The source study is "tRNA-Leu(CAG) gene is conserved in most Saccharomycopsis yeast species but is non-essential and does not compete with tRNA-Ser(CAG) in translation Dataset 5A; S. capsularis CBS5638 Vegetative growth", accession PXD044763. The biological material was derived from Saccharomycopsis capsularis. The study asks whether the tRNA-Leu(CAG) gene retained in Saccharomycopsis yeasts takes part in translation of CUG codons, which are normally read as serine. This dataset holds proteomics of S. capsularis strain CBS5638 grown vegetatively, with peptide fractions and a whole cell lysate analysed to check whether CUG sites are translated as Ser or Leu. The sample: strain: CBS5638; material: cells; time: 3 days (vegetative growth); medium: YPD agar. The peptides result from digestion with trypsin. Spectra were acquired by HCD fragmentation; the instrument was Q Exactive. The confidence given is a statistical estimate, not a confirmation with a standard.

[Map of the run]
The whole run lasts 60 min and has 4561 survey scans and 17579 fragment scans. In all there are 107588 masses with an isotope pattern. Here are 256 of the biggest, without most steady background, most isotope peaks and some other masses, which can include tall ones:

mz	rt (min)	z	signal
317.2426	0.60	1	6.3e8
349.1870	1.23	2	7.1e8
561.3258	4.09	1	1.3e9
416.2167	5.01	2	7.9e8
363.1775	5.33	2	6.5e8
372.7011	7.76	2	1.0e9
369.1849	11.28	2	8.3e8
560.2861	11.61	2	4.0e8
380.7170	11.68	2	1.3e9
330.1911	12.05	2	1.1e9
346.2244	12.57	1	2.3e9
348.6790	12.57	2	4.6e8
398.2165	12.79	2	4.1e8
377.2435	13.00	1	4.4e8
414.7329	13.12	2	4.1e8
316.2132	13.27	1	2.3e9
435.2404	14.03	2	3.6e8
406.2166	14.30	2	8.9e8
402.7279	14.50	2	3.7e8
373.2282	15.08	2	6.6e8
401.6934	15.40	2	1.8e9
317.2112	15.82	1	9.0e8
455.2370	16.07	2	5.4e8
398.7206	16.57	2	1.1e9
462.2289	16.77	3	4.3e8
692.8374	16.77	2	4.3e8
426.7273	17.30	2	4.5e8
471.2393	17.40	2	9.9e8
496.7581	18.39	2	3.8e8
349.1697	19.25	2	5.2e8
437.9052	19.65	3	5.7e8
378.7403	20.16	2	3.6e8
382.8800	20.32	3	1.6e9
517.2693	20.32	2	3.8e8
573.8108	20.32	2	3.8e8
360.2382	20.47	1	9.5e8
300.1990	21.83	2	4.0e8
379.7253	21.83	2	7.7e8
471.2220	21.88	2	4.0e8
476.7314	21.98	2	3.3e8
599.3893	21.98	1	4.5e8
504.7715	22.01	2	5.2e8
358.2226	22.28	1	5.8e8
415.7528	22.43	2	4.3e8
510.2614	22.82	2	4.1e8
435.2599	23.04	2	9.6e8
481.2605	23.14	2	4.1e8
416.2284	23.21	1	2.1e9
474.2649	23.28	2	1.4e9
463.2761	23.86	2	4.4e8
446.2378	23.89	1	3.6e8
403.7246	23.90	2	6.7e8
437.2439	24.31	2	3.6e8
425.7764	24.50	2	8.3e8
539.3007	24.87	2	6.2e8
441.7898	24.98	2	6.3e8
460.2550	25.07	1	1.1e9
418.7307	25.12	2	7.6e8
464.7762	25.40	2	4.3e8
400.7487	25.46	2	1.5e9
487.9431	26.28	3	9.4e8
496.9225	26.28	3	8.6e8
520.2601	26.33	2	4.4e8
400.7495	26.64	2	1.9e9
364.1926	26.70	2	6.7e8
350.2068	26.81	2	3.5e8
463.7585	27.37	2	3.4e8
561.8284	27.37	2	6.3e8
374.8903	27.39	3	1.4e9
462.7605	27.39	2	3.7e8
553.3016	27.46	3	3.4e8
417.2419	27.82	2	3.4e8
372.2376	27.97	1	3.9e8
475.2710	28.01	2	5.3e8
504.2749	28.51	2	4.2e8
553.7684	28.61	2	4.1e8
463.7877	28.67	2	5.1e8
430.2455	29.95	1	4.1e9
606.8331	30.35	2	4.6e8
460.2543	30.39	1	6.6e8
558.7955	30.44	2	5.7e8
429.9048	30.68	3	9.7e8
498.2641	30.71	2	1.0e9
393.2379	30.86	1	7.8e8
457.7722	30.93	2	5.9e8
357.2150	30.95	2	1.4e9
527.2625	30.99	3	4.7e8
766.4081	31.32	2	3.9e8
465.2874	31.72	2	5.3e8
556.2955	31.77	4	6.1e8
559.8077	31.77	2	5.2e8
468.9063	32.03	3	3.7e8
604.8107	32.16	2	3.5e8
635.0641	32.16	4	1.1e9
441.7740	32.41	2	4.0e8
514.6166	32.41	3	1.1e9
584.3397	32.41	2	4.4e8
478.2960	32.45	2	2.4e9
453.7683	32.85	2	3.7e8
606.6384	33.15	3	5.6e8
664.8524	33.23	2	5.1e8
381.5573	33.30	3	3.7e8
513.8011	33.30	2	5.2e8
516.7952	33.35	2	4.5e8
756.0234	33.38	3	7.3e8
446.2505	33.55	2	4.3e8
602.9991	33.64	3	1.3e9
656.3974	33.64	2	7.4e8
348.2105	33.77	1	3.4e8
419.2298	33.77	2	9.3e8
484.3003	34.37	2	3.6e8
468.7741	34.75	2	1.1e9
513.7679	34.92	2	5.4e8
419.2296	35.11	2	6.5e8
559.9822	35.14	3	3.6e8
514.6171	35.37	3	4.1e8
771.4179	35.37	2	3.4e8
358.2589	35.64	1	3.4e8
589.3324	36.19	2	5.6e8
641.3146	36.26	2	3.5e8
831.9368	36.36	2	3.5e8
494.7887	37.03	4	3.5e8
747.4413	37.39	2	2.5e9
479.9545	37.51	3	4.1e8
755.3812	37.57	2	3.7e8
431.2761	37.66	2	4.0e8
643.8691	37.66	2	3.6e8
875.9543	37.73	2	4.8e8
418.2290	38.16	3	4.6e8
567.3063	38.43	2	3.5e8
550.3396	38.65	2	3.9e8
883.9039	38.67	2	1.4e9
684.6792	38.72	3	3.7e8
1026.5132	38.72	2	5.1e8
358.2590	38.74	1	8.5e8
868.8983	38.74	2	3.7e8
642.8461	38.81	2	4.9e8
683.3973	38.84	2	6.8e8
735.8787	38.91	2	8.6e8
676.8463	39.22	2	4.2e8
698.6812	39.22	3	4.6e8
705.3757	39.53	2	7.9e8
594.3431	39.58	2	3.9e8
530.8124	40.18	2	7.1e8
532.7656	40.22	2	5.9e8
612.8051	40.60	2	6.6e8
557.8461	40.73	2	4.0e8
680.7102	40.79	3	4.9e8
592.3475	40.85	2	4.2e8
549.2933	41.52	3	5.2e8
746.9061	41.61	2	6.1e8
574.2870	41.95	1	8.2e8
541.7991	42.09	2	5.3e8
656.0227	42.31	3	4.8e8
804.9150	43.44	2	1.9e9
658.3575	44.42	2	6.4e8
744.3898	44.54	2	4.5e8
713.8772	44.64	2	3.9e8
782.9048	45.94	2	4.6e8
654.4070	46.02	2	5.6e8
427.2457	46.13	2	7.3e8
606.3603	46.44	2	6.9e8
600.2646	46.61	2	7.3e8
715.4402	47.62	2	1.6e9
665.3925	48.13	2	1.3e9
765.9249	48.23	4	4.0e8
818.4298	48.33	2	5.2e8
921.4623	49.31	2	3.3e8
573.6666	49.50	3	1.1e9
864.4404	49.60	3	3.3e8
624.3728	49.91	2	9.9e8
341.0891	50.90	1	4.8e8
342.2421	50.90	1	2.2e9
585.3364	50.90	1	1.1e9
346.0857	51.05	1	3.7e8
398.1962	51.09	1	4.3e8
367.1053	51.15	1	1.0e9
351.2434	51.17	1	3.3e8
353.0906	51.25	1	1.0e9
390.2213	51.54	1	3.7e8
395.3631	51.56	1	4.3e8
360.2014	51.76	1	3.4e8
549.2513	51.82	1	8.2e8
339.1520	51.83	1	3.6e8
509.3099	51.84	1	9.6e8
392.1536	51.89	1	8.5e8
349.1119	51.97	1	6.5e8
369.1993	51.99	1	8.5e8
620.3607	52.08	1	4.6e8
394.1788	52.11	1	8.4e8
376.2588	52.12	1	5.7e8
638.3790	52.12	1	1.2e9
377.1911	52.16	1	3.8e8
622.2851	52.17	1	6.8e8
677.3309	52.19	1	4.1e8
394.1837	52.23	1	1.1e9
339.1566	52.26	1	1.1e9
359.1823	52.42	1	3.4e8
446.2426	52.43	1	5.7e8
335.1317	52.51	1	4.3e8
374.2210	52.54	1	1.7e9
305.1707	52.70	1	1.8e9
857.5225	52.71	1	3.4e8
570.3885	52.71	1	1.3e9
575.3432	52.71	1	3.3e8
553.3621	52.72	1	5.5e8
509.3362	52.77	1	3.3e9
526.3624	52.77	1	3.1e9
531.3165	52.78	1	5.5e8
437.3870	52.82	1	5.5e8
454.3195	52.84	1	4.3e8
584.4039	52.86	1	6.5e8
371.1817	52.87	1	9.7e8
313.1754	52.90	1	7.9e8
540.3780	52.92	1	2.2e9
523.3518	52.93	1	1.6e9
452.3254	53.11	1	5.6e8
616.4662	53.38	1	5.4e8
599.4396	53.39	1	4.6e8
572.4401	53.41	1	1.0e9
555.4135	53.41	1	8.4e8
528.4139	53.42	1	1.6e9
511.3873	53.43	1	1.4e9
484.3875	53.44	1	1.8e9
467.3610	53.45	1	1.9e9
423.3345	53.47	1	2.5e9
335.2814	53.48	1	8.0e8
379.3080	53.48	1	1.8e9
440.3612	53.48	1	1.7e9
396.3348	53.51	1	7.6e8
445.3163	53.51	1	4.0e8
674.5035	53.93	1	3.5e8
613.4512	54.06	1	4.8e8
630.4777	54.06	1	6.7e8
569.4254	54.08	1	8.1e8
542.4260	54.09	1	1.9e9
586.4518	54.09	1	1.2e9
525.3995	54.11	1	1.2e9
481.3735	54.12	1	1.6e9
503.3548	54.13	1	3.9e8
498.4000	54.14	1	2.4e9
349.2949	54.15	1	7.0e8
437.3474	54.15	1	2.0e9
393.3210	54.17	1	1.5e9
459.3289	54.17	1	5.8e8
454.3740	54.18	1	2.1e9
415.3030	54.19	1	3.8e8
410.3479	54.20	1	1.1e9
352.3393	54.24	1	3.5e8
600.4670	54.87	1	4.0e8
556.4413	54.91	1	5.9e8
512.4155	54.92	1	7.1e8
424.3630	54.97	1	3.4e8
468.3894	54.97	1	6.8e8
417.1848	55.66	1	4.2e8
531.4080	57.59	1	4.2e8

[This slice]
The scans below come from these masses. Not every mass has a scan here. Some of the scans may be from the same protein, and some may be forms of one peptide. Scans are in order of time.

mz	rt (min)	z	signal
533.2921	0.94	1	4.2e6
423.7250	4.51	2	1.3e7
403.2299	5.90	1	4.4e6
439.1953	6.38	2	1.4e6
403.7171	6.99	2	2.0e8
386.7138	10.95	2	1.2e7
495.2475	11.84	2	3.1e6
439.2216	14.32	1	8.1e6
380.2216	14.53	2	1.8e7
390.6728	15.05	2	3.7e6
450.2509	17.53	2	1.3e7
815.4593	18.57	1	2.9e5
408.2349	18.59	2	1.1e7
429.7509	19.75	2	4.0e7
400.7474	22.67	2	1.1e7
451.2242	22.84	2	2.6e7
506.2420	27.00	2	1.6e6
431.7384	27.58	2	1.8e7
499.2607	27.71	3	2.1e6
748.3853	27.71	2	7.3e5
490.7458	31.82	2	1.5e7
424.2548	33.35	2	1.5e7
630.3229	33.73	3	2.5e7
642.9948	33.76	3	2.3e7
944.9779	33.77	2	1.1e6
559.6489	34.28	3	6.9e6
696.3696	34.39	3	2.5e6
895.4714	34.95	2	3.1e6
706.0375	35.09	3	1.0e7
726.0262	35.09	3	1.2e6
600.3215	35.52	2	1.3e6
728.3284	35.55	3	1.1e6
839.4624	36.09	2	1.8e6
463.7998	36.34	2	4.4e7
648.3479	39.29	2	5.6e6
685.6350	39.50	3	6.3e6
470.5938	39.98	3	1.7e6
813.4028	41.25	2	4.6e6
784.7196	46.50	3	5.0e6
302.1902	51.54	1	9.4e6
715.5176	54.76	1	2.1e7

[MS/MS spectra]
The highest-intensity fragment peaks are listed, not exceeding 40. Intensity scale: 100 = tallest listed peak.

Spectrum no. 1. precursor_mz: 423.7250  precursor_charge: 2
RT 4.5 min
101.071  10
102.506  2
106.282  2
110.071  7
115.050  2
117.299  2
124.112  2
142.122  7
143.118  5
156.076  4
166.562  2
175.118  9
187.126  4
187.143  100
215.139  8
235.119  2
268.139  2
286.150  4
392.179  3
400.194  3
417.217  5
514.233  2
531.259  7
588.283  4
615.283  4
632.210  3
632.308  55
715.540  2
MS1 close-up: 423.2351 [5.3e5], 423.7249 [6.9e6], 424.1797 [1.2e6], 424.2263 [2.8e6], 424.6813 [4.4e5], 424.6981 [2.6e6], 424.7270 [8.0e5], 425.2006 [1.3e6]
Plausible peptides: {"TITNNQR": "more likely than not"}
Protein: Phosphoglycerate kinase (DASC09_031200, A0AAV5QN90, Saccharomycopsis crataegensis), if the peptide is right
Peak assignments: 101.071 is imm(Q), 175.118 is y1, 187.143 is a2, 215.139 is b2, 286.150 is y2-NH3, 400.194 is y3-NH3, 417.217 is y3, 514.233 is y4-NH3, 531.259 is y4, 615.283 is y5-NH3, 632.308 is y5

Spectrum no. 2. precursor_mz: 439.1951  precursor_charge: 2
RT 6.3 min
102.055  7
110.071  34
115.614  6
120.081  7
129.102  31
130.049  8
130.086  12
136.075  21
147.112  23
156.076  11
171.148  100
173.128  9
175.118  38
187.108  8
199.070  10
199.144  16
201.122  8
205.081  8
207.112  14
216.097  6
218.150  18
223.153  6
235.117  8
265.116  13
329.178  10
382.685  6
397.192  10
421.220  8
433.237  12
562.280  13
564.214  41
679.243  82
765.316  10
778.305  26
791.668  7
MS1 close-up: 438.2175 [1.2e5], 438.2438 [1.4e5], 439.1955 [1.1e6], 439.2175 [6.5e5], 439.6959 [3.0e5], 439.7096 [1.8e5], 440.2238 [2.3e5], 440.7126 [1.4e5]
Plausible peptides: {"VVDC(+57.02)NDR": "more likely than not"}
Protein: Methenyltetrahydrofolate cyclohydrolase (DASC09_014710, A0AAV5QHI4, Saccharomycopsis crataegensis), if the peptide is right
Peak assignments: 171.148 is a2, 175.118 is y1, 199.144 is b2, 564.214 is y4, 679.243 is y5, 778.305 is y6

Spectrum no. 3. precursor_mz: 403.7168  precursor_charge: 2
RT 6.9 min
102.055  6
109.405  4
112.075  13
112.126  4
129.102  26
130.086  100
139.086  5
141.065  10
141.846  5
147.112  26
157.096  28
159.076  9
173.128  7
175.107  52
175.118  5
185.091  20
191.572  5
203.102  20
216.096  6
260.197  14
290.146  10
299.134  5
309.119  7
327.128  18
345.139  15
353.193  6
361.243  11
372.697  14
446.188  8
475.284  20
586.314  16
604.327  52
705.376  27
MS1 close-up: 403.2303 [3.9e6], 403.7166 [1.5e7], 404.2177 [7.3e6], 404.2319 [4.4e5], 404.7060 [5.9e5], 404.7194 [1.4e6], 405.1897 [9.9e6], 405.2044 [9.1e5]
Plausible peptides: {"TTENTLK": "almost certain"}
Protein: Small ribosomal subunit protein uS5 (DASC09_004760, A0AAV5QEY5, Saccharomycopsis crataegensis)
Peak assignments: 102.055 is imm(E), 129.102 is y1-H2O, 130.086 is y1-NH3, 147.112 is y1, 175.107 is a2, 185.091 is b2-H2O, 203.102 is b2, 216.096 is int(NT), 260.197 is y2, 327.128 is int(TEN-H2O), 345.139 is int(TEN), 353.193 is y6++, 361.243 is y3, 446.188 is b4, 475.284 is y4, 586.314 is y5-H2O, 604.327 is y5, 705.376 is y6

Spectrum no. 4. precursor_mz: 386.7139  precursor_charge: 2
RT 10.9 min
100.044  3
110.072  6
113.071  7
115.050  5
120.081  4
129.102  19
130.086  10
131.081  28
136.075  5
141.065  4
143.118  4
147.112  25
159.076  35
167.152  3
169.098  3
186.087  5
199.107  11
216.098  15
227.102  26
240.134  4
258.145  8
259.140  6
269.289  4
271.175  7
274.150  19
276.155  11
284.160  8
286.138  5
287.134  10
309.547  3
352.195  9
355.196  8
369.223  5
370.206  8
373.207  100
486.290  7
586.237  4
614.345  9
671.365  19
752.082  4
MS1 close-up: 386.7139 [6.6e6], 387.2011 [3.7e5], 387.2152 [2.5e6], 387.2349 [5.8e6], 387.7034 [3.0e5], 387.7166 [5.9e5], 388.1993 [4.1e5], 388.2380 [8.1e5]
Plausible peptides: {"TGGAIPEK": "almost certain"}
Protein: Zinc finger-containing protein (DASC09_015550, A0AAV5QIB5, Saccharomycopsis crataegensis)
Peak assignments: 115.050 is int(GG), 129.102 is y1-H2O, 130.086 is y1-NH3, 131.081 is a2, 141.065 is b2-H2O, 147.112 is y1, 159.076 is b2, 186.087 is int(GGA), 199.107 is int(PE-CO), 216.098 is b3, 227.102 is int(PE), 258.145 is y2-H2O, 259.140 is a4, 276.155 is y2, 287.134 is b4, 355.196 is y3-H2O, 373.207 is y3, 486.290 is y4, 614.345 is y6, 671.365 is y7

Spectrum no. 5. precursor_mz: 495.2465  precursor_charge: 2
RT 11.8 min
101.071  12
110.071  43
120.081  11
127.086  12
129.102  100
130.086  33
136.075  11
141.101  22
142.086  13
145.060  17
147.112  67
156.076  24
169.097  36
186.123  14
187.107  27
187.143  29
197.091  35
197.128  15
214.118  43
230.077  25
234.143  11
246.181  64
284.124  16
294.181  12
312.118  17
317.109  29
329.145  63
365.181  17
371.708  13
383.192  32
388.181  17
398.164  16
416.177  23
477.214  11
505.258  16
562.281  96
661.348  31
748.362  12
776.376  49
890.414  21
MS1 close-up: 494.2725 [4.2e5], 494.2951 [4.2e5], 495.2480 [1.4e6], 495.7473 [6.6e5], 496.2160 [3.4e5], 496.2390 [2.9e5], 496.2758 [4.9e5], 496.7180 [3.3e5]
Plausible peptides: {"VNDVGSGDVK": "almost certain"}
Protein: 2-oxoglutarate dehydrogenase, mitochondrial (DASC09_060480, A0AAV5QVJ2, Saccharomycopsis crataegensis)
Peak assignments: 129.102 is y1-H2O, 130.086 is y1-NH3, 145.060 is int(GS), 147.112 is y1, 186.123 is a2, 197.091 is b2-NH3, 214.118 is b2, 230.077 is int(ND), 246.181 is y2, 312.118 is b3-NH3, 317.109 is int(GSGD), 329.145 is b3, 505.258 is y5, 562.281 is y6, 661.348 is y7, 776.376 is y8, 890.414 is y9

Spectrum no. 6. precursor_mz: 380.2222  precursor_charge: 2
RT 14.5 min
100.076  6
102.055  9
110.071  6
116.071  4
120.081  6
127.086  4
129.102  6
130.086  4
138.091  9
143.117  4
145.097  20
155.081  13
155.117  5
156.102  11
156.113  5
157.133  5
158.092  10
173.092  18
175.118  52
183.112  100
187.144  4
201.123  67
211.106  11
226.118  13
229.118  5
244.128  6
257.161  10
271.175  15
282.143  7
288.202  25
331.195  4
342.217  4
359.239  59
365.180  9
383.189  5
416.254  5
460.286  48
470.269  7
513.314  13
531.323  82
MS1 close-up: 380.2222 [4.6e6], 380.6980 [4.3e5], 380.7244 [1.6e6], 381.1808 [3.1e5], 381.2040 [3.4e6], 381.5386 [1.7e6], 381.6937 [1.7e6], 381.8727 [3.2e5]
Plausible peptides: {"EVATAIR": "highly likely"}
Protein: Small ribosomal subunit protein uS5 (DASC09_004760, A0AAV5QEY5, Saccharomycopsis crataegensis)
Peak assignments: 102.055 is a1, 145.097 is int(AT-CO), 155.081 is int(AT-H2O), 158.092 is y1-NH3, 173.092 is int(AT), 175.118 is y1, 201.123 is a2, 211.106 is b2-H2O, 226.118 is int(ATA-H2O), 229.118 is b2, 244.128 is int(ATA), 257.161 is y5-H2O++, 271.175 is y2-NH3, 282.143 is b3-H2O, 288.202 is y2, 359.239 is y3, 383.189 is b4-H2O, 460.286 is y4, 513.314 is y5-H2O, 531.323 is y5

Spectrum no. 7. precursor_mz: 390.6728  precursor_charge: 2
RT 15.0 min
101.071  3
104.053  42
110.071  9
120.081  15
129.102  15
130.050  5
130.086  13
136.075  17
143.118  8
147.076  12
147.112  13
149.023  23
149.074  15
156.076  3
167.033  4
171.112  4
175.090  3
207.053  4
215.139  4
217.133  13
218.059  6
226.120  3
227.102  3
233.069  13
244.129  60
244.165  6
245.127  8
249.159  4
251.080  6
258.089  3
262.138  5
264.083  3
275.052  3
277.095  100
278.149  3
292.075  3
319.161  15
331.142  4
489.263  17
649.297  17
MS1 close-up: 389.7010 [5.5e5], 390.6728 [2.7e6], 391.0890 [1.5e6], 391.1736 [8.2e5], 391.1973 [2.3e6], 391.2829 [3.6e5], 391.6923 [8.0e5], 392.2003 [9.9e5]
Plausible peptides: {"MC(+57.02)GLGDK": "almost certain"}
Protein: Velvet domain-containing protein (DASC09_046630, A0AAV5QQY9, Saccharomycopsis crataegensis)
Peak assignments: 104.053 is imm(M), 129.102 is y1-H2O, 130.086 is y1-NH3, 147.112 is y1, 244.129 is y2-H2O, 262.138 is y2, 264.083 is a2, 292.075 is b2, 319.161 is y3, 331.142 is int(C(+57.02)GL), 489.263 is y5, 649.297 is y6

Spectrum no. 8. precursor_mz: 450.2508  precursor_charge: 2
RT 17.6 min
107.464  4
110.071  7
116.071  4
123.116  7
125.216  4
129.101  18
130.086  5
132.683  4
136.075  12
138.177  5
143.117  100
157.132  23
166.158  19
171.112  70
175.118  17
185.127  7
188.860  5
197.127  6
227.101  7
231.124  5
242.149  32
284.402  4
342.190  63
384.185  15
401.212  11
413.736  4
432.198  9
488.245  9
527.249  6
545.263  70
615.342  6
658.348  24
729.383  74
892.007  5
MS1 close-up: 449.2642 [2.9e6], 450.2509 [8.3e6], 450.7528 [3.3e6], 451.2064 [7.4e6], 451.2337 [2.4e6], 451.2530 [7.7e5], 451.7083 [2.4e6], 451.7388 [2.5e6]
Plausible peptides: {"AVALGSPER": "almost certain"}
Protein: V-type proton ATPase catalytic subunit A (DASC09_012880, A0AAV5QGJ1, Saccharomycopsis crataegensis)
Peak assignments: 143.117 is a2, 157.132 is int(AL-CO), 171.112 is b2, 175.118 is y1, 185.127 is int(AL), 227.101 is int(PE), 242.149 is b3, 384.185 is y3-NH3, 401.212 is y3, 488.245 is y4, 527.249 is y5-H2O, 545.263 is y5, 658.348 is y6, 729.383 is y7

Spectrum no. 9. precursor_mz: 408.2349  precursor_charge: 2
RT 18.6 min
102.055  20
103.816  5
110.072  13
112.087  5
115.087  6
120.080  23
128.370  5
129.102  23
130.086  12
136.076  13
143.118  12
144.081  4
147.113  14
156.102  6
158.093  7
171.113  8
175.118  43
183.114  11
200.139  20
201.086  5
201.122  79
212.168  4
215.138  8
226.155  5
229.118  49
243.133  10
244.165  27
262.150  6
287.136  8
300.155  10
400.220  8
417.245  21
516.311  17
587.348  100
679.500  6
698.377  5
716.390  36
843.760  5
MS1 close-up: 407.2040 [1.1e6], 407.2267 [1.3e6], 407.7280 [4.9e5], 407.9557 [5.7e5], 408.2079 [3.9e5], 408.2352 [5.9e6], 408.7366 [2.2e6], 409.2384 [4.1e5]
Plausible peptides: {"VEAVLER": "almost certain"}
Protein: Serine hydroxymethyltransferase (DASC09_007860, A0AAV5QFL8, Saccharomycopsis crataegensis)
Peak assignments: 102.055 is imm(E), 112.087 is imm(R-NH3), 143.118 is int(AV-CO), 158.093 is y1-NH3, 171.113 is int(AV), 175.118 is y1, 201.086 is int(EA), 201.122 is a2, 215.138 is int(LE-CO), 229.118 is b2, 243.133 is int(LE), 287.136 is y2-NH3, 300.155 is b3, 400.220 is y3-NH3, 417.245 is y3, 516.311 is y4, 587.348 is y5, 698.377 is y6-H2O, 716.390 is y6

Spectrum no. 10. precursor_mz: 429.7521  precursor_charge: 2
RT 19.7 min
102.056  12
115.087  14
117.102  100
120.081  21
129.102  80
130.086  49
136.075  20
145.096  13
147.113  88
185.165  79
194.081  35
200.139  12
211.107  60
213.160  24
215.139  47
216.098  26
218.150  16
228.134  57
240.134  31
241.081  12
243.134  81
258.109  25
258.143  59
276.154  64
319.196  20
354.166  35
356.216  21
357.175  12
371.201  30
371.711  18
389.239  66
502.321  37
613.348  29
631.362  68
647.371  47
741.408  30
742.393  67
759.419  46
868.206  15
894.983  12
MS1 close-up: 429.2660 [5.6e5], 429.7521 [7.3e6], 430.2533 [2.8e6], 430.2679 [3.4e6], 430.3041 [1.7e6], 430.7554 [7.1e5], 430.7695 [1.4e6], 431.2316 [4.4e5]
Plausible peptides: {"VQELLEK": "about even", "VQELIEK": "about even"}
Mass alone cannot separate the I and L versions.
Protein: Endoplasmic reticulum chaperone BIP (DASC09_044940, A0AAV5QRU0, Saccharomycopsis crataegensis)
Peak assignments under the best match: 102.056 is imm(E), 129.102 is y1-H2O, 130.086 is y1-NH3, 147.113 is y1, 200.139 is a2, 211.107 is b2-NH3, 215.139 is int(EL-CO), 228.134 is b2, 243.134 is int(EL), 258.109 is int(QE), 258.143 is y2-H2O, 276.154 is y2, 356.216 is int(ELL), 357.175 is b3, 389.239 is y3, 502.321 is y4, 613.348 is y5-H2O, 631.362 is y5, 741.408 is y6-H2O, 742.393 is y6-NH3, 759.419 is y6

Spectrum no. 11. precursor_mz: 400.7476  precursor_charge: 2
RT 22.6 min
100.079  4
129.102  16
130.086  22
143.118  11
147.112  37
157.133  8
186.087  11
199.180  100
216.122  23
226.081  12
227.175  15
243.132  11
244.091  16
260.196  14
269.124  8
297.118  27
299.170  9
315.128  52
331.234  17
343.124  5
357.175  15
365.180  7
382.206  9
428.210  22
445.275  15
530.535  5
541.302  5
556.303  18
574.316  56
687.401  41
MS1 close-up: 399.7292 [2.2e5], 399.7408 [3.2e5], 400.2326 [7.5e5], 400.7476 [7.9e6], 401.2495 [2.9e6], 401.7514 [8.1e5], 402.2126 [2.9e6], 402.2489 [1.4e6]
Plausible peptides: {"LLENAIK": "almost certain"}
Protein: Uridylate kinase (URA6, A0AAV5QIC6, Saccharomycopsis crataegensis)
Peak assignments: 129.102 is y1-H2O, 130.086 is y1-NH3, 147.112 is y1, 186.087 is int(NA), 199.180 is a2, 226.081 is int(EN-H2O), 227.175 is b2, 243.132 is int(LE), 244.091 is int(EN), 260.196 is y2, 297.118 is int(ENA-H2O), 299.170 is int(NAI), 315.128 is int(ENA), 331.234 is y3, 357.175 is int(LEN), 428.210 is int(LENA), 445.275 is y4, 541.302 is b5, 556.303 is y5-H2O, 574.316 is y5, 687.401 is y6

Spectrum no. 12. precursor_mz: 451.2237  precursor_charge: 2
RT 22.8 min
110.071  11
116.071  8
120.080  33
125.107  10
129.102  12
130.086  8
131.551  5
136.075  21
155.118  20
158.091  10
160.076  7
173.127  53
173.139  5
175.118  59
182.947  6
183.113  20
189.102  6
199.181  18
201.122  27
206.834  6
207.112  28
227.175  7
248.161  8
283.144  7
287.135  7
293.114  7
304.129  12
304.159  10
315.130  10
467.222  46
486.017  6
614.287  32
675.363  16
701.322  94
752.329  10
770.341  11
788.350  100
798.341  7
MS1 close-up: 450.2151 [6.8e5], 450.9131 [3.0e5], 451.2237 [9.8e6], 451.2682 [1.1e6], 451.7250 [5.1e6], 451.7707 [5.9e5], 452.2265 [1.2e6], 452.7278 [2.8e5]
Plausible peptides: {"LSSFYER": "almost certain"}
Protein: V-type proton ATPase catalytic subunit A (DASC09_012880, A0AAV5QGJ1, Saccharomycopsis crataegensis)
Peak assignments: 120.080 is imm(F), 136.075 is imm(Y), 158.091 is y1-NH3, 173.127 is a2, 175.118 is y1, 183.113 is b2-H2O, 201.122 is b2, 287.135 is y2-NH3, 304.159 is y2, 467.222 is y3, 614.287 is y4, 701.322 is y5, 770.341 is y6-H2O, 788.350 is y6

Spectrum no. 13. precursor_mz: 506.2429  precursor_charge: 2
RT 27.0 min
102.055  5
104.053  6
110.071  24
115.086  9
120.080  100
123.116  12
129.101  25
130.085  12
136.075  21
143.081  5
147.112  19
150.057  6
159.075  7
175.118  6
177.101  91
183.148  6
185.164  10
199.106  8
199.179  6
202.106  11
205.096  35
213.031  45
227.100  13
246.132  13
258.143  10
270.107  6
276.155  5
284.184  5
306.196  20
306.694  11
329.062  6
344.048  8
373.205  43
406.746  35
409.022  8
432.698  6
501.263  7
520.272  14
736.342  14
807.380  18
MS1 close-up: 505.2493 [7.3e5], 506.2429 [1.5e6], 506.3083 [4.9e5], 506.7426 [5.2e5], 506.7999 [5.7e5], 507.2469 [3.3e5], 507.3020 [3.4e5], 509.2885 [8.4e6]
Plausible peptides: {"GFASEFPEK": "almost certain"}
Protein: rRNA-processing protein (DASC09_052620, A0AAV5QTN2, Saccharomycopsis crataegensis)
Peak assignments: 102.055 is imm(E), 120.080 is imm(F), 129.101 is y1-H2O, 130.085 is y1-NH3, 147.112 is y1, 159.075 is int(AS), 177.101 is a2, 199.106 is int(PE-CO), 205.096 is b2, 227.100 is int(PE), 258.143 is y2-H2O, 276.155 is y2, 373.205 is y3, 520.272 is y4, 736.342 is y6, 807.380 is y7

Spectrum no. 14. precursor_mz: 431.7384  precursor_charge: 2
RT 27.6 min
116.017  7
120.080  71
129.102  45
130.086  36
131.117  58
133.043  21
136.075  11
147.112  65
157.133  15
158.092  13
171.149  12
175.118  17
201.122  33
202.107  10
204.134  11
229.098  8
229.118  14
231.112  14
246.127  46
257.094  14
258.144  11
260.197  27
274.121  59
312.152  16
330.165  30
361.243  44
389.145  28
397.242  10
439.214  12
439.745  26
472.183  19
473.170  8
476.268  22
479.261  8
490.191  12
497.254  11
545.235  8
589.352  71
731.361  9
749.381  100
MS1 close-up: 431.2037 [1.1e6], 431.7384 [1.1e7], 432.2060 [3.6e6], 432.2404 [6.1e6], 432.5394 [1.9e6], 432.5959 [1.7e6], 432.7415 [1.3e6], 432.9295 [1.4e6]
Plausible peptides: {"IC(+57.02)LDTLK": "almost certain"}
Protein: E2 ubiquitin-conjugating enzyme (DASC09_063330, A0AAV5QWB7, Saccharomycopsis crataegensis)
Peak assignments: 129.102 is y1-H2O, 130.086 is y1-NH3, 133.043 is imm(C(cam)), 147.112 is y1, 201.122 is int(LD-CO), 229.118 is int(LD), 246.127 is a2, 260.197 is y2, 274.121 is b2, 312.152 is int(LDT-H2O), 330.165 is int(LDT), 361.243 is y3, 389.145 is int(C(+57.02)LD), 476.268 is y4, 490.191 is int(C(+57.02)LDT), 589.352 is y5, 749.381 is y6

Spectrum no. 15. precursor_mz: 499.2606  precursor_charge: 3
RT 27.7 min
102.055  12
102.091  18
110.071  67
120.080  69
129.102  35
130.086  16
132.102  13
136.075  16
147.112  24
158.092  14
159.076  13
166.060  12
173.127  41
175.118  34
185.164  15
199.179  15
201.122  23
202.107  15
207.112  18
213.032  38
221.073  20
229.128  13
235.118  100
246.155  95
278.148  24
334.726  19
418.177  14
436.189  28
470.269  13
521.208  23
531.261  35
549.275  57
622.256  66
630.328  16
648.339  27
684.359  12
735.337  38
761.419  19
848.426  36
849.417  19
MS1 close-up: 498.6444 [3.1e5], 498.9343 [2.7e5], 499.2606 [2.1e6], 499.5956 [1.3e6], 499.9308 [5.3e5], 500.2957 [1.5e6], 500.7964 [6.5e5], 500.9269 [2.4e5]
Plausible peptides: {"HPSNIVLLTC(+57.02)DAR": "almost certain"}
Protein: Phosphoenolpyruvate carboxykinase (ATP) (DASC09_025290, A0AAV5QL92, Saccharomycopsis crataegensis)
Peak assignments: 110.071 is imm(H), 158.092 is y1-NH3, 175.118 is y1, 229.128 is y2-NH3, 235.118 is b2, 246.155 is y2, 418.177 is b4-H2O, 436.189 is b4, 521.208 is y4, 531.261 is b5-H2O, 549.275 is b5, 622.256 is y5, 630.328 is b6-H2O, 648.339 is b6, 735.337 is y6, 761.419 is b7, 848.426 is y7

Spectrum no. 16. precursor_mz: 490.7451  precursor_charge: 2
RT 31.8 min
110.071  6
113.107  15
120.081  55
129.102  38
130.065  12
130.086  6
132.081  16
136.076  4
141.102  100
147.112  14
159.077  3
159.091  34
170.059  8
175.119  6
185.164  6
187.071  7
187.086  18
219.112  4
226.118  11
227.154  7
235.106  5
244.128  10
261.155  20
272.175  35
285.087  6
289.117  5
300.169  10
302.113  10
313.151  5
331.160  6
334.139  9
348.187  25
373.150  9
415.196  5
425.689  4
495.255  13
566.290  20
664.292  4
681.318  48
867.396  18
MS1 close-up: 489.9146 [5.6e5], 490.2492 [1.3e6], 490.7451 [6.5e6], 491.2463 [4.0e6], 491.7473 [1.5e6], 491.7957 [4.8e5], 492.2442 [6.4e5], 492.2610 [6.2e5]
Plausible peptides: {"IWDAFSNK": "almost certain"}
Protein: rRNA-processing protein (DASC09_052620, A0AAV5QTN2, Saccharomycopsis crataegensis)
Peak assignments: 120.081 is imm(F), 129.102 is y1-H2O, 130.086 is y1-NH3, 147.112 is y1, 159.077 is int(DA-CO), 159.091 is imm(W), 187.071 is int(DA), 219.112 is int(AF), 235.106 is int(FS), 244.128 is y2-NH3, 261.155 is y2, 272.175 is a2, 300.169 is b2, 302.113 is int(WD), 331.160 is y3-NH3, 334.139 is int(DAF), 348.187 is y3, 373.150 is int(WDA), 415.196 is b3, 425.689 is y7-NH3++, 495.255 is y4, 566.290 is y5, 664.292 is y6-NH3, 681.318 is y6, 867.396 is y7

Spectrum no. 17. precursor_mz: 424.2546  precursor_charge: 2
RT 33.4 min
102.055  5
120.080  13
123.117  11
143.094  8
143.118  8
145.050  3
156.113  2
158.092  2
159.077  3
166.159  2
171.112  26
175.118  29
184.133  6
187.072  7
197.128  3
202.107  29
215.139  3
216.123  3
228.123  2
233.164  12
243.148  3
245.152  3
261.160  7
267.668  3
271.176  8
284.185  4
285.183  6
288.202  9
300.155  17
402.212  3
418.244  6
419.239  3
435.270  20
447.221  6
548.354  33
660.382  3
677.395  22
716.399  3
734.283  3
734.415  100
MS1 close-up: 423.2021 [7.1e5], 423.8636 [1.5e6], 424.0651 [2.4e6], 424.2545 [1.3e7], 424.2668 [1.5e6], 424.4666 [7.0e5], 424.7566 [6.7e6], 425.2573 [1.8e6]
Plausible peptides: {"IGEIFIR": "almost certain"}
Protein: Sm protein F (DASC09_010660, A0AAV5QG99, Saccharomycopsis crataegensis)
Peak assignments: 102.055 is imm(E), 120.080 is imm(F), 143.118 is a2, 158.092 is y1-NH3, 159.077 is int(GE-CO), 171.112 is b2, 175.118 is y1, 187.072 is int(GE), 233.164 is int(IF-CO), 261.160 is int(IF), 271.176 is y2-NH3, 288.202 is y2, 300.155 is b3, 418.244 is y3-NH3, 435.270 is y3, 447.221 is int(GEIF), 548.354 is y4, 677.395 is y5, 734.415 is y6

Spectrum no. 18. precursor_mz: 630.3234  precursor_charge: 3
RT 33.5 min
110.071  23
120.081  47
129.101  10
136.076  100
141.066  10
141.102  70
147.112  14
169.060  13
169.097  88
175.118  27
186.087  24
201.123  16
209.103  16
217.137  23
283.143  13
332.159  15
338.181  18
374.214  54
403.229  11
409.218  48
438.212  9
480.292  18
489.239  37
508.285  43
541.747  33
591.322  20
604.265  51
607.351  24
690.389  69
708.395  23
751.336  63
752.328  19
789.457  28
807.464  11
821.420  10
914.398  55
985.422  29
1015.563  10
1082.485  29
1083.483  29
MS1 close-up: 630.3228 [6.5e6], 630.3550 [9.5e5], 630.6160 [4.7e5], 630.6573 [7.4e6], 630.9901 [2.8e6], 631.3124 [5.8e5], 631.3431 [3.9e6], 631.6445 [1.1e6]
Plausible peptides: {"VTHAVVTVPAYFDDAQR": "almost certain"}
Protein: Endoplasmic reticulum chaperone BIP (DASC09_044940, A0AAV5QRU0, Saccharomycopsis crataegensis)
Peak assignments: 110.071 is imm(H), 120.081 is imm(F), 136.076 is imm(Y), 141.102 is int(PA-CO), 169.097 is int(PA), 175.118 is y1, 201.123 is b2, 209.103 is int(HA), 332.159 is int(PAY), 338.181 is b3, 374.214 is y3, 409.218 is b4, 480.292 is a5, 489.239 is y4, 508.285 is b5, 541.747 is y9++, 604.265 is y5, 607.351 is b6, 690.389 is b7-H2O, 708.395 is b7, 751.336 is y6, 789.457 is b8-H2O, 807.464 is b8, 914.398 is y7, 1082.485 is y9, 1083.483 is y9 isotope

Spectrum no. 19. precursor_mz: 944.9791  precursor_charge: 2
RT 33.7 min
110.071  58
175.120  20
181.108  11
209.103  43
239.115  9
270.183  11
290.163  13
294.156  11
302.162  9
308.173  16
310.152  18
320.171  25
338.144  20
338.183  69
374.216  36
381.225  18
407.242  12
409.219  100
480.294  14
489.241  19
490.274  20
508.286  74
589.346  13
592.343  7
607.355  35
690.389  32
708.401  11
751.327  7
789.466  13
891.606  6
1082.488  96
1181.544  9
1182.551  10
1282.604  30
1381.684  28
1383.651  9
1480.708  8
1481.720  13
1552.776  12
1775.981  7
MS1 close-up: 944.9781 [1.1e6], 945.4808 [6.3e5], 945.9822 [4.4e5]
The same neutral mass as scan 18, at another charge and at about the same time. The peaks in common include scan 18's b5, b6, b7, y1, y3, y4, y6 and y9.
Plausible peptides: {"VTHAVVTVPAYFDDAQR": "almost certain"}
Protein: Endoplasmic reticulum chaperone BIP (DASC09_044940, A0AAV5QRU0, Saccharomycopsis crataegensis)
Peak assignments: 110.071 is imm(H), 175.120 is y1, 181.108 is int(HA-CO), 209.103 is int(HA), 239.115 is int(TH), 270.183 is int(AVV), 308.173 is int(HAV), 310.152 is int(THA), 320.171 is b3-H2O, 338.183 is b3, 374.216 is y3, 381.225 is a4, 407.242 is int(HAVV), 409.219 is b4, 480.294 is a5, 489.241 is y4, 490.274 is b5-H2O, 508.286 is b5, 589.346 is b6-H2O, 607.355 is b6, 690.389 is b7-H2O, 708.401 is b7, 751.327 is y6, 789.466 is b8-H2O, 1082.488 is y9, 1181.544 is y10, 1182.551 is y10 isotope, 1282.604 is y11, 1381.684 is y12

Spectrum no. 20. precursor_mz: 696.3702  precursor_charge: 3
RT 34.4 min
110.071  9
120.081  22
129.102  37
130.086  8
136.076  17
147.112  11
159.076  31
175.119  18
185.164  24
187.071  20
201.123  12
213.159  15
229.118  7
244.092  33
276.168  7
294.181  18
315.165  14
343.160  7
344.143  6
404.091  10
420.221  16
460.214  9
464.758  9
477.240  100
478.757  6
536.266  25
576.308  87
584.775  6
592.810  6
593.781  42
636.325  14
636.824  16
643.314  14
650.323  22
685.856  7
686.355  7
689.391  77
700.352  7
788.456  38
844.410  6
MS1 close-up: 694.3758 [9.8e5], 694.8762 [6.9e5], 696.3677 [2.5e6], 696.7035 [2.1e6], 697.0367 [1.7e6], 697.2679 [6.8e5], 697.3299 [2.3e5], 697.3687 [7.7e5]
Plausible peptides: {"DAGVKKDEIDDIVLVGGSTR": "almost certain"}
Protein: Endoplasmic reticulum chaperone BIP (DASC09_044940, A0AAV5QRU0, Saccharomycopsis crataegensis)
Peak assignments: 159.076 is a2, 175.119 is y1, 185.164 is int(IV-CO), 187.071 is b2, 201.123 is int(ID-CO), 213.159 is int(IV), 229.118 is int(ID), 244.092 is b3, 276.168 is y2, 315.165 is a4, 343.160 is b4, 344.143 is int(IDD), 420.221 is y4, 460.214 is y5-NH3, 477.240 is y5, 478.757 is b9++, 536.266 is b10++, 576.308 is y6, 584.775 is b11-H2O++, 593.781 is b11++, 650.323 is b12++, 689.391 is y7, 788.456 is y8

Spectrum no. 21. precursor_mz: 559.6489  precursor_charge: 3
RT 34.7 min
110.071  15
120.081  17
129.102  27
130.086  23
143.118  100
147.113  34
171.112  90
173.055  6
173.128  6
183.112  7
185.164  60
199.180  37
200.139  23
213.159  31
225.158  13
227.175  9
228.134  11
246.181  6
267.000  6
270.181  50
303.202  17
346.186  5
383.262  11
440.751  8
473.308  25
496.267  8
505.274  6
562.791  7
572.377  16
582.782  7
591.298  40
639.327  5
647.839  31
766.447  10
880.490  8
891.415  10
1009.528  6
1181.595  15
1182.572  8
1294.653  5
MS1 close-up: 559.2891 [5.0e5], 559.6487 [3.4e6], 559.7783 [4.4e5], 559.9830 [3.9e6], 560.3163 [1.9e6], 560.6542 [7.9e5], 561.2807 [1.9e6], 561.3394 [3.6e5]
Plausible peptides: {"AVVIIGDENGHVGLGVK": "almost certain"}
Protein: Small ribosomal subunit protein uS5 (DASC09_004760, A0AAV5QEY5, Saccharomycopsis crataegensis)
Peak assignments: 110.071 is imm(H), 129.102 is y1-H2O, 130.086 is y1-NH3, 143.118 is a2, 147.113 is y1, 171.112 is b2, 173.055 is int(GD), 185.164 is int(VI-CO), 199.180 is int(II-CO), 213.159 is int(VI), 227.175 is int(II), 228.134 is int(GLG), 246.181 is y2, 270.181 is b3, 303.202 is y3, 383.262 is b4, 440.751 is y9++, 473.308 is y5, 496.267 is y10-H2O++, 505.274 is y10++, 562.791 is y11++, 572.377 is y6, 582.782 is y12-NH3++, 591.298 is y12++, 639.327 is y13-NH3++, 647.839 is y13++, 766.447 is y8, 880.490 is y9, 1009.528 is y10, 1181.595 is y12

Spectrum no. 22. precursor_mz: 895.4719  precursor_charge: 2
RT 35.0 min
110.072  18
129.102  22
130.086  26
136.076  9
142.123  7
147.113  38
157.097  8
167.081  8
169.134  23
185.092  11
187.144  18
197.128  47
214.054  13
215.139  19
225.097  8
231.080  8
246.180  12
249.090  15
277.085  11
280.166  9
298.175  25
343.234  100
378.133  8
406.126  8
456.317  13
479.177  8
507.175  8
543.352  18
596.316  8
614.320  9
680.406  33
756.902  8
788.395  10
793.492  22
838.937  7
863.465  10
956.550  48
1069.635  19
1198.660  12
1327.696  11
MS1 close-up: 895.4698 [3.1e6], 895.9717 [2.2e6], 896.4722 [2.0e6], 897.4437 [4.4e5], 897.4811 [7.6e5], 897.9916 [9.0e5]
Plausible peptides: no reliable match

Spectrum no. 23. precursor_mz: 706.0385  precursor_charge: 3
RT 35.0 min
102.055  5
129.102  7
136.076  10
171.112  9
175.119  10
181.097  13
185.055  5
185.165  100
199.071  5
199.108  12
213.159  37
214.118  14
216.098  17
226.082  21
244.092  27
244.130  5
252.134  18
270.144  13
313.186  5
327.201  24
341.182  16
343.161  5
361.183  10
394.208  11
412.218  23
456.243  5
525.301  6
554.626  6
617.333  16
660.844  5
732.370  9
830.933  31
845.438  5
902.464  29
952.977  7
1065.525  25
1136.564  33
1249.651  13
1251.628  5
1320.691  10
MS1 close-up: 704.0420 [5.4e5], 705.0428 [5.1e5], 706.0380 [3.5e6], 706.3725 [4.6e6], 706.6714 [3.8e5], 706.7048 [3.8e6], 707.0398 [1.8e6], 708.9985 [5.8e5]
Plausible peptides: {"IVNEPTAAAIAYGLDQKGER": "almost certain"}
Protein: Endoplasmic reticulum chaperone BIP (DASC09_044940, A0AAV5QRU0, Saccharomycopsis crataegensis)
Peak assignments: 102.055 is imm(E), 136.076 is imm(Y), 171.112 is int(GL), 175.119 is y1, 181.097 is y3++, 185.165 is a2, 199.108 is int(PT), 213.159 is b2, 214.118 is int(VN), 216.098 is int(NE-CO), 226.082 is int(NE-H2O), 244.092 is int(NE), 244.130 is int(TAA), 252.134 is int(PTA-H2O), 270.144 is int(PTA), 327.201 is b3, 341.182 is int(PTAA), 343.161 is int(VNE), 361.183 is y3, 412.218 is int(PTAAA), 456.243 is b4, 525.301 is int(PTAAAI), 617.333 is y5, 660.844 is y12++, 732.370 is y6, 830.933 is y16++, 845.438 is y7, 902.464 is y8, 1065.525 is y9, 1136.564 is y10, 1249.651 is y11, 1320.691 is y12

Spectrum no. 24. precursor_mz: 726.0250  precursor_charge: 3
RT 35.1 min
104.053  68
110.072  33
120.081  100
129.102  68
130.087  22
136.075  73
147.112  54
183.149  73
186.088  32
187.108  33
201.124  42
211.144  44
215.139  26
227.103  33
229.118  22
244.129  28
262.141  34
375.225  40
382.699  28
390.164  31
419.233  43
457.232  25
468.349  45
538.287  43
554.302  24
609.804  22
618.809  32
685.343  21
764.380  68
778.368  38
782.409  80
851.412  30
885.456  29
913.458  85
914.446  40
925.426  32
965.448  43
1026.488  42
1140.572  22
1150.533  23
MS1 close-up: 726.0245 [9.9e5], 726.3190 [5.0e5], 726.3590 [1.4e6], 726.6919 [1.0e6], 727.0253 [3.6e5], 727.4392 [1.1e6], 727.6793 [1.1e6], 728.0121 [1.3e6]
Plausible peptides: {"LDVRPSNMLNANSPEYLDK": "almost certain"}
Protein: Histone deacetylase (DASC09_049990, A0AAV5QSG5, Saccharomycopsis crataegensis)
Peak assignments: 104.053 is imm(M), 129.102 is y1-H2O, 130.087 is y1-NH3, 136.075 is imm(Y), 147.112 is y1, 186.088 is int(NA), 201.124 is a2, 227.103 is int(PE), 229.118 is b2, 244.129 is y2-H2O, 262.141 is y2, 375.225 is y3, 382.699 is y6++, 390.164 is int(PEY), 457.232 is b8++, 538.287 is y4, 764.380 is y6, 782.409 is b7, 851.412 is y7, 885.456 is a8, 913.458 is b8, 965.448 is y8, 1140.572 is b10, 1150.533 is y10

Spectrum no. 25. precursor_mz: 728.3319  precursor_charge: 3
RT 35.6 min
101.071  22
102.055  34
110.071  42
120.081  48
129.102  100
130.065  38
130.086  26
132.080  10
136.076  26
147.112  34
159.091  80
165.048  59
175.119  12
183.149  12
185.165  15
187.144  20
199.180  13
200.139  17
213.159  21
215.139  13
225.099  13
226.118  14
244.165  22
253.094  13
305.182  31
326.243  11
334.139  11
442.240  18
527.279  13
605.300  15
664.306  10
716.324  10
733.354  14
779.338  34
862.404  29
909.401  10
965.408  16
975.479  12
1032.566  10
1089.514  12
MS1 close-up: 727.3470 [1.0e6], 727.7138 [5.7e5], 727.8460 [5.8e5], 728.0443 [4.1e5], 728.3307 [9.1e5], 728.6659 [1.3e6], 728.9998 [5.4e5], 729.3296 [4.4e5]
Plausible peptides: {"KMGQ(+0.98)FADWENLEQYHSAK": "highly likely"}
Protein: TauD/TfdA-like domain-containing protein (DASC09_052840, A0AAV5QT99, Saccharomycopsis crataegensis)
Peak assignments: 101.071 is imm(Q), 102.055 is imm(E), 110.071 is imm(H), 120.081 is imm(F), 129.102 is y1-H2O, 130.086 is y1-NH3, 136.076 is imm(Y), 147.112 is y1, 159.091 is imm(W), 200.139 is y2-H2O, 225.099 is int(HS), 305.182 is y3, 334.139 is int(GQ(+0.98)F), 442.240 is y4, 605.300 is y5, 664.306 is b6, 716.324 is y6-NH3, 733.354 is y6, 779.338 is b7, 862.404 is y7, 965.408 is b8, 975.479 is y8, 1089.514 is y9

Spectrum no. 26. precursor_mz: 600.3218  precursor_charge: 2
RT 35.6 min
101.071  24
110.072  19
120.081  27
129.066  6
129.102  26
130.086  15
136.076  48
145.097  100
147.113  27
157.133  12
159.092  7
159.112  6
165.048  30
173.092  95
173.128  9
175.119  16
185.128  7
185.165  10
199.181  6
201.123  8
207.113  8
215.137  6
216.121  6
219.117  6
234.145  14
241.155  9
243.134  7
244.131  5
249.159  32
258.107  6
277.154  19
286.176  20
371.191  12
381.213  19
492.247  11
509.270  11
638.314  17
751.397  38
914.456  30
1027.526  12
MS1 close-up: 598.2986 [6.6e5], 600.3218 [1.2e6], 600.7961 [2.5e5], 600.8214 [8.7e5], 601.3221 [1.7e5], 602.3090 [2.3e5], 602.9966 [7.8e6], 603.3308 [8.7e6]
Plausible peptides: {"TALYLEQFSK": "almost certain"}
Protein: Phospholipid-transporting ATPase (DASC09_060400, A0AAV5QW10, Saccharomycopsis crataegensis)
Peak assignments: 101.071 is imm(Q), 120.081 is imm(F), 129.102 is y1-H2O, 130.086 is y1-NH3, 136.076 is imm(Y), 145.097 is a2, 147.113 is y1, 157.133 is int(AL-CO), 173.092 is b2, 185.128 is int(AL), 215.137 is int(LE-CO), 234.145 is y2, 243.134 is int(LE), 249.159 is int(LY-CO), 258.107 is int(EQ), 277.154 is int(LY), 286.176 is b3, 371.191 is int(LEQ), 381.213 is y3, 492.247 is y4-NH3, 509.270 is y4, 638.314 is y5, 751.397 is y6, 914.456 is y7

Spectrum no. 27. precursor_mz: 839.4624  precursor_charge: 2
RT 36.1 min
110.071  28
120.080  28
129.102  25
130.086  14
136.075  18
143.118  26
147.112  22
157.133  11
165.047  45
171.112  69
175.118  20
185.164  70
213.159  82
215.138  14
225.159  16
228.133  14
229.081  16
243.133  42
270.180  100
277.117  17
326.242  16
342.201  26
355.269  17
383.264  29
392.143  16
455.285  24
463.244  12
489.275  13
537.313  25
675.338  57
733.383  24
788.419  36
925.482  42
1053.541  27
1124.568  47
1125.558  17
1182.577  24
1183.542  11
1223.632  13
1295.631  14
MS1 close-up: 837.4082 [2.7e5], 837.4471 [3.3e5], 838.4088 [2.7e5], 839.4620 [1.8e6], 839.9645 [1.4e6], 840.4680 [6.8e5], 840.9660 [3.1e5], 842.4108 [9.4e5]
Against scan 21, the neutral mass is about 0.99 Da heavier. Shared peaks include scan 21's b2, b3, b4 and y1. Moved by the same mass: that scan's y12 to 1182.577.
Plausible peptides: {"AVVIIGDEN(+0.98)GHVGLGVK": "about even"}
Protein: Small ribosomal subunit protein uS5 (DASC09_004760, A0AAV5QEY5, Saccharomycopsis crataegensis), if the peptide is right
Peak assignments: 110.071 is imm(H), 129.102 is y1-H2O, 130.086 is y1-NH3, 143.118 is a2, 147.112 is y1, 171.112 is b2, 228.133 is int(GLG), 270.180 is b3, 326.242 is int(VII), 355.269 is a4, 383.264 is b4, 1125.558 is y11, 1182.577 is y12

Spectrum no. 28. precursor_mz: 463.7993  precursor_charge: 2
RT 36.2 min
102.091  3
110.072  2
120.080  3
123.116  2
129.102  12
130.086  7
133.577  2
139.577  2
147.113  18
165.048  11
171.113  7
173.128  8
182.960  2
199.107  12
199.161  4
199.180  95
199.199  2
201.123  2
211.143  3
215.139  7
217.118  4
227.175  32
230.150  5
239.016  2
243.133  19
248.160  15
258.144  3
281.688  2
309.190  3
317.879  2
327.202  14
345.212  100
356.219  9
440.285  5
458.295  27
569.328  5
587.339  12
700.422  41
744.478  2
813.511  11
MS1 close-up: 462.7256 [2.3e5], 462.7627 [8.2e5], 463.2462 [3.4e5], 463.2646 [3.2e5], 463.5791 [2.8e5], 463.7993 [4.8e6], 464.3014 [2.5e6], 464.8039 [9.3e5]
Plausible peptides: {"ILLELPTK": "almost certain"}
Protein: Fatty acid synthase subunit beta (DASC09_062620, A0AAV5QXV4, Saccharomycopsis crataegensis)
Peak assignments: 129.102 is y1-H2O, 130.086 is y1-NH3, 147.113 is y1, 171.113 is int(PT-CO), 199.107 is int(PT), 199.180 is a2, 211.143 is int(LP), 215.139 is int(LE-CO), 227.175 is b2, 230.150 is y2-H2O, 243.133 is int(LE), 248.160 is y2, 327.202 is y3-H2O, 345.212 is y3, 356.219 is int(LLE), 440.285 is y4-H2O, 458.295 is y4, 569.328 is y5-H2O, 587.339 is y5, 700.422 is y6, 813.511 is y7

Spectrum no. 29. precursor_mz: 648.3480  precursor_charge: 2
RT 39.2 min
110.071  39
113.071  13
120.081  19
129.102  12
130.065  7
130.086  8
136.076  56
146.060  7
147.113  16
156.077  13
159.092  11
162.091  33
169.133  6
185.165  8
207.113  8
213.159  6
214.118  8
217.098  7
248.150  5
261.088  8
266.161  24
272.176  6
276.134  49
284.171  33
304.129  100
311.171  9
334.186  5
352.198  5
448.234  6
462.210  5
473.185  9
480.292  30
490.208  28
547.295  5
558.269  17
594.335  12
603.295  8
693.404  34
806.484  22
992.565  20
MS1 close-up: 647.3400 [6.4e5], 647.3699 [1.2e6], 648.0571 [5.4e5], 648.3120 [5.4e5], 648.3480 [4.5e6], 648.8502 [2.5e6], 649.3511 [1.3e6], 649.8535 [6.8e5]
Plausible peptides: {"(+26.02)-YNWIVNPVHK": "more likely than not"}
Protein: Ribosomal protein L15 (DASC09_018760, A0AAV5QIP2, Saccharomycopsis crataegensis), if the peptide is right
Peak assignments: 110.071 is imm(H), 129.102 is y1-H2O, 130.086 is y1-NH3, 136.076 is imm(Y), 147.113 is y1, 159.092 is imm(W), 162.091 is a1, 185.165 is int(IV-CO), 213.159 is int(IV), 214.118 is int(VN), 266.161 is y2-H2O, 276.134 is a2, 284.171 is y2, 304.129 is b2, 311.171 is int(VNP), 334.186 is int(PVH), 462.210 is a3, 473.185 is b3-NH3, 480.292 is y4, 490.208 is b3, 594.335 is y5, 603.295 is b4, 693.404 is y6, 806.484 is y7, 992.565 is y8

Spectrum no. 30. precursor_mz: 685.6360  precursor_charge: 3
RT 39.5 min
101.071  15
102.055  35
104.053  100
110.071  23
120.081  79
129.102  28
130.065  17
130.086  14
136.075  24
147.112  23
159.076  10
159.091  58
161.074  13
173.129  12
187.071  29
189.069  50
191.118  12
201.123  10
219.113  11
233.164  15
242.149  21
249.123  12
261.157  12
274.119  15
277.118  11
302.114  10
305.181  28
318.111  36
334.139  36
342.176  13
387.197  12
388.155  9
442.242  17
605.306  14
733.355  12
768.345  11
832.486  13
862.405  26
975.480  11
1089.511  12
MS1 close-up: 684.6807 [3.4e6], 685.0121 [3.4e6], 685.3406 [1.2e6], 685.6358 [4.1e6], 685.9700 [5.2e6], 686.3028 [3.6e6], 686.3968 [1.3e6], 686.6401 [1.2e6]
Against scan 25, the neutral mass is about 128.09 Da lighter. The peaks in common include scan 25's y1, y3, y4, y5, y6, y7, y8 and y9.
Plausible peptides: {"MGQ(+0.98)FADWENLEQYHSAK": "highly likely", "MGQFADWENLEQYHSAK picked at isotope +1": "less likely"}
The 1 Da shift has two readings: isotope or deamidation.
Protein: TauD/TfdA-like domain-containing protein (DASC09_052840, A0AAV5QT99, Saccharomycopsis crataegensis)
Peak assignments under the best match: 101.071 is imm(Q), 102.055 is imm(E), 104.053 is imm(M), 110.071 is imm(H), 120.081 is imm(F), 129.102 is y1-H2O, 130.086 is y1-NH3, 136.075 is imm(Y), 147.112 is y1, 159.076 is int(SA), 159.091 is imm(W), 161.074 is a2, 187.071 is int(GQ(+0.98)), 189.069 is b2, 191.118 is int(FA-CO), 201.123 is y2-NH3, 219.113 is int(FA), 249.123 is int(Q(+0.98)F-CO), 274.119 is int(DW-CO), 277.118 is int(Q(+0.98)F), 302.114 is int(DW), 305.181 is y3, 318.111 is b3, 334.139 is int(GQ(+0.98)F), 442.242 is y4, 605.306 is y5, 733.355 is y6, 862.405 is y7, 975.480 is y8, 1089.511 is y9

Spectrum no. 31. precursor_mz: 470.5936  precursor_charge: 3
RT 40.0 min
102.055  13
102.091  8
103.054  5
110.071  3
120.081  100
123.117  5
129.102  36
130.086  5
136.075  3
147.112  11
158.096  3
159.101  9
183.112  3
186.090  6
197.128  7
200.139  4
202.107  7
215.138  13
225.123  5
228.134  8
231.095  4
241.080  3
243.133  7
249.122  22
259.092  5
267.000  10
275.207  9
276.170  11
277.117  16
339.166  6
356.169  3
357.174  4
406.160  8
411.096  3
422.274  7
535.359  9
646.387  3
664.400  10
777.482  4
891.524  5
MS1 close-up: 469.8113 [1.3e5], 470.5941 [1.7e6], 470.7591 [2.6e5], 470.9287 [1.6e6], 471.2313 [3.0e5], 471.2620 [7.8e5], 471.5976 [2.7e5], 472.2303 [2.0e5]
Plausible peptides: {"FEELNIELFKK": "almost certain"}
Protein: Endoplasmic reticulum chaperone BIP (DASC09_044940, A0AAV5QRU0, Saccharomycopsis crataegensis)
Peak assignments: 102.055 is imm(E), 120.081 is imm(F), 129.102 is y1-H2O, 130.086 is y1-NH3, 147.112 is y1, 200.139 is int(LN-CO), 215.138 is int(EL-CO), 225.123 is int(EL-H2O), 228.134 is int(LN), 231.095 is int(EE-CO), 241.080 is int(EE-H2O), 243.133 is int(EL), 249.122 is a2, 259.092 is int(EE), 275.207 is y2, 276.170 is int(FK), 277.117 is b2, 339.166 is int(ELN-H2O), 357.174 is int(ELN), 406.160 is b3, 422.274 is y3, 535.359 is y4, 646.387 is y5-H2O, 664.400 is y5, 777.482 is y6, 891.524 is y7

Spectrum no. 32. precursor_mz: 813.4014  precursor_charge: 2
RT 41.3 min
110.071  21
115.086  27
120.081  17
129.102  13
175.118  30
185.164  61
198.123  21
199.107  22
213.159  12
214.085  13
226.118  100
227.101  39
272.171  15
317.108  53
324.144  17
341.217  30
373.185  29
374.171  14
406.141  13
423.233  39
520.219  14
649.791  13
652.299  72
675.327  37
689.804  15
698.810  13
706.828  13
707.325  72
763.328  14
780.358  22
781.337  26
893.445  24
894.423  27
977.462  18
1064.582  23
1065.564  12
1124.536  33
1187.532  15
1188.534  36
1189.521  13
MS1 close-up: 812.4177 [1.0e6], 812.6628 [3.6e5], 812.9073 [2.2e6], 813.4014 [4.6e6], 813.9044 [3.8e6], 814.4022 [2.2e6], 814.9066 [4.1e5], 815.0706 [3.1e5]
Plausible peptides: {"VIPQFM(+15.99)LQ(+0.98)GGDFTR": "about even", "VIPQ(+0.98)FM(+15.99)LQGGDFTR": "about even"}
The doubt is over which residue is modified.
Protein: Peptidyl-prolyl cis-trans isomerase (DASC09_021490, A0AAV5QJB2, Saccharomycopsis crataegensis)
Peak assignments under the best match: 120.081 is imm(F), 175.118 is y1, 185.164 is a2, 213.159 is b2, 373.185 is int(PQF), 423.233 is y3, 520.219 is int(PQFM(+15.99)), 649.791 is y11-H2O++, 652.299 is y6, 675.327 is y12-CH4SO++, 698.810 is y12-NH3++, 707.325 is y12++, 763.328 is y7-H2O, 781.337 is y7, 894.423 is y8, 977.462 is y9-CH4SO, 1124.536 is y10-CH4SO, 1188.534 is y10

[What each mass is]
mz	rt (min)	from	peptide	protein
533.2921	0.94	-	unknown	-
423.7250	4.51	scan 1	TITNNQR (uncertain)	Phosphoglycerate kinase (A0AAV5QN90), if the peptide is right
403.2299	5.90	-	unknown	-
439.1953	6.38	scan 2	VVDC(+57.02)NDR (uncertain)	Methenyltetrahydrofolate cyclohydrolase (A0AAV5QHI4), if the peptide is right
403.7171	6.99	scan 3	TTENTLK	Small ribosomal subunit protein uS5 (A0AAV5QEY5)
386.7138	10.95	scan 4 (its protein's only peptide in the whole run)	TGGAIPEK	Zinc finger-containing protein (A0AAV5QIB5) (rests on one peptide)
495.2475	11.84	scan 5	VNDVGSGDVK	2-oxoglutarate dehydrogenase, mitochondrial (A0AAV5QVJ2)
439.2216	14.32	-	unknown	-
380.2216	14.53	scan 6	EVATAIR	Small ribosomal subunit protein uS5 (A0AAV5QEY5)
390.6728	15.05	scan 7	MC(+57.02)GLGDK	Velvet domain-containing protein (A0AAV5QQY9)
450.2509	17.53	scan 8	AVALGSPER	V-type proton ATPase catalytic subunit A (A0AAV5QGJ1)
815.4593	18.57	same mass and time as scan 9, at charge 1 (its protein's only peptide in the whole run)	VEAVLER	Serine hydroxymethyltransferase (A0AAV5QFL8) (rests on one peptide)
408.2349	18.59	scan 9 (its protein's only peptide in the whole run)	VEAVLER	Serine hydroxymethyltransferase (A0AAV5QFL8) (rests on one peptide)
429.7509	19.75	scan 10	VQELLEK (I or L uncertain)	Endoplasmic reticulum chaperone BIP (A0AAV5QRU0)
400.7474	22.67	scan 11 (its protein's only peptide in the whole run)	LLENAIK	URA6 (rests on one peptide)
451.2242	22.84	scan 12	LSSFYER	V-type proton ATPase catalytic subunit A (A0AAV5QGJ1)
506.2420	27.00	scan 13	GFASEFPEK	rRNA-processing protein (A0AAV5QTN2)
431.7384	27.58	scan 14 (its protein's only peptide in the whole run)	IC(+57.02)LDTLK	E2 ubiquitin-conjugating enzyme (A0AAV5QWB7) (rests on one peptide)
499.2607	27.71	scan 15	HPSNIVLLTC(+57.02)DAR	Phosphoenolpyruvate carboxykinase (ATP) (A0AAV5QL92)
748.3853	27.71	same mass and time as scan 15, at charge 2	HPSNIVLLTC(+57.02)DAR	Phosphoenolpyruvate carboxykinase (ATP) (A0AAV5QL92)
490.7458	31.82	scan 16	IWDAFSNK	rRNA-processing protein (A0AAV5QTN2)
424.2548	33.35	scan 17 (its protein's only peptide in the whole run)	IGEIFIR	Sm protein F (A0AAV5QG99) (rests on one peptide)
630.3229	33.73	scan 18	VTHAVVTVPAYFDDAQR	Endoplasmic reticulum chaperone BIP (A0AAV5QRU0)
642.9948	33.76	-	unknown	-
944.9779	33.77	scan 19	VTHAVVTVPAYFDDAQR	Endoplasmic reticulum chaperone BIP (A0AAV5QRU0)
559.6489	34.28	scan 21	AVVIIGDENGHVGLGVK	Small ribosomal subunit protein uS5 (A0AAV5QEY5)
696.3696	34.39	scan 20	DAGVKKDEIDDIVLVGGSTR	Endoplasmic reticulum chaperone BIP (A0AAV5QRU0)
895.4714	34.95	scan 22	unknown	-
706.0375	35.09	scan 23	IVNEPTAAAIAYGLDQKGER	Endoplasmic reticulum chaperone BIP (A0AAV5QRU0)
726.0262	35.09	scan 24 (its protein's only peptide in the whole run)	LDVRPSNMLNANSPEYLDK	Histone deacetylase (A0AAV5QSG5) (rests on one peptide)
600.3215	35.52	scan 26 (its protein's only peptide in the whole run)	TALYLEQFSK	Phospholipid-transporting ATPase (A0AAV5QW10) (rests on one peptide)
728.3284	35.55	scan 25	KMGQ(+0.98)FADWENLEQYHSAK	TauD/TfdA-like domain-containing protein (A0AAV5QT99)
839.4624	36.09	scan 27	AVVIIGDEN(+0.98)GHVGLGVK (uncertain)	Small ribosomal subunit protein uS5 (A0AAV5QEY5), if the peptide is right
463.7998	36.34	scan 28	ILLELPTK	Fatty acid synthase subunit beta (A0AAV5QXV4)
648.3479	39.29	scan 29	(+26.02)-YNWIVNPVHK (uncertain)	Ribosomal protein L15 (A0AAV5QIP2), if the peptide is right
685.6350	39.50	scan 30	MGQ(+0.98)FADWENLEQYHSAK	TauD/TfdA-like domain-containing protein (A0AAV5QT99)
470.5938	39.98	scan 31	FEELNIELFKK	Endoplasmic reticulum chaperone BIP (A0AAV5QRU0)
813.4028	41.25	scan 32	VIPQFM(+15.99)LQ(+0.98)GGDFTR (site uncertain)	Peptidyl-prolyl cis-trans isomerase (A0AAV5QJB2)
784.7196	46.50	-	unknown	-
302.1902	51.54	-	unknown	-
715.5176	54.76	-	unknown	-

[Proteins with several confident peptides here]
- Scans 3, 6 and 21: 3 peptides of Small ribosomal subunit protein uS5 (DASC09_004760, A0AAV5QEY5, Saccharomycopsis crataegensis). These scans cover residues 92-108, 112-118 and 198-204 of its 243 residues. Scan 27 may belong here too.
- Scans 8 and 12: 2 peptides of V-type proton ATPase catalytic subunit A (DASC09_012880, A0AAV5QGJ1, Saccharomycopsis crataegensis). These scans cover residues 389-395 and 399-407 of its 617 residues.
- Scans 10, 18, 19, 20, 23 and 31: 5 peptides of Endoplasmic reticulum chaperone BIP (DASC09_044940, A0AAV5QRU0, Saccharomycopsis crataegensis). These scans cover residues 180-196, 213-232, 341-351, 362-381 and 385-391 of its 675 residues.
- Scans 13 and 16: 2 peptides of rRNA-processing protein (DASC09_052620, A0AAV5QTN2, Saccharomycopsis crataegensis). These scans cover residues 11-19 and 508-515 of its 589 residues.
- Scans 25 and 30: 2 peptides of TauD/TfdA-like domain-containing protein (DASC09_052840, A0AAV5QT99, Saccharomycopsis crataegensis). These scans cover residues 331-348 of its 434 residues.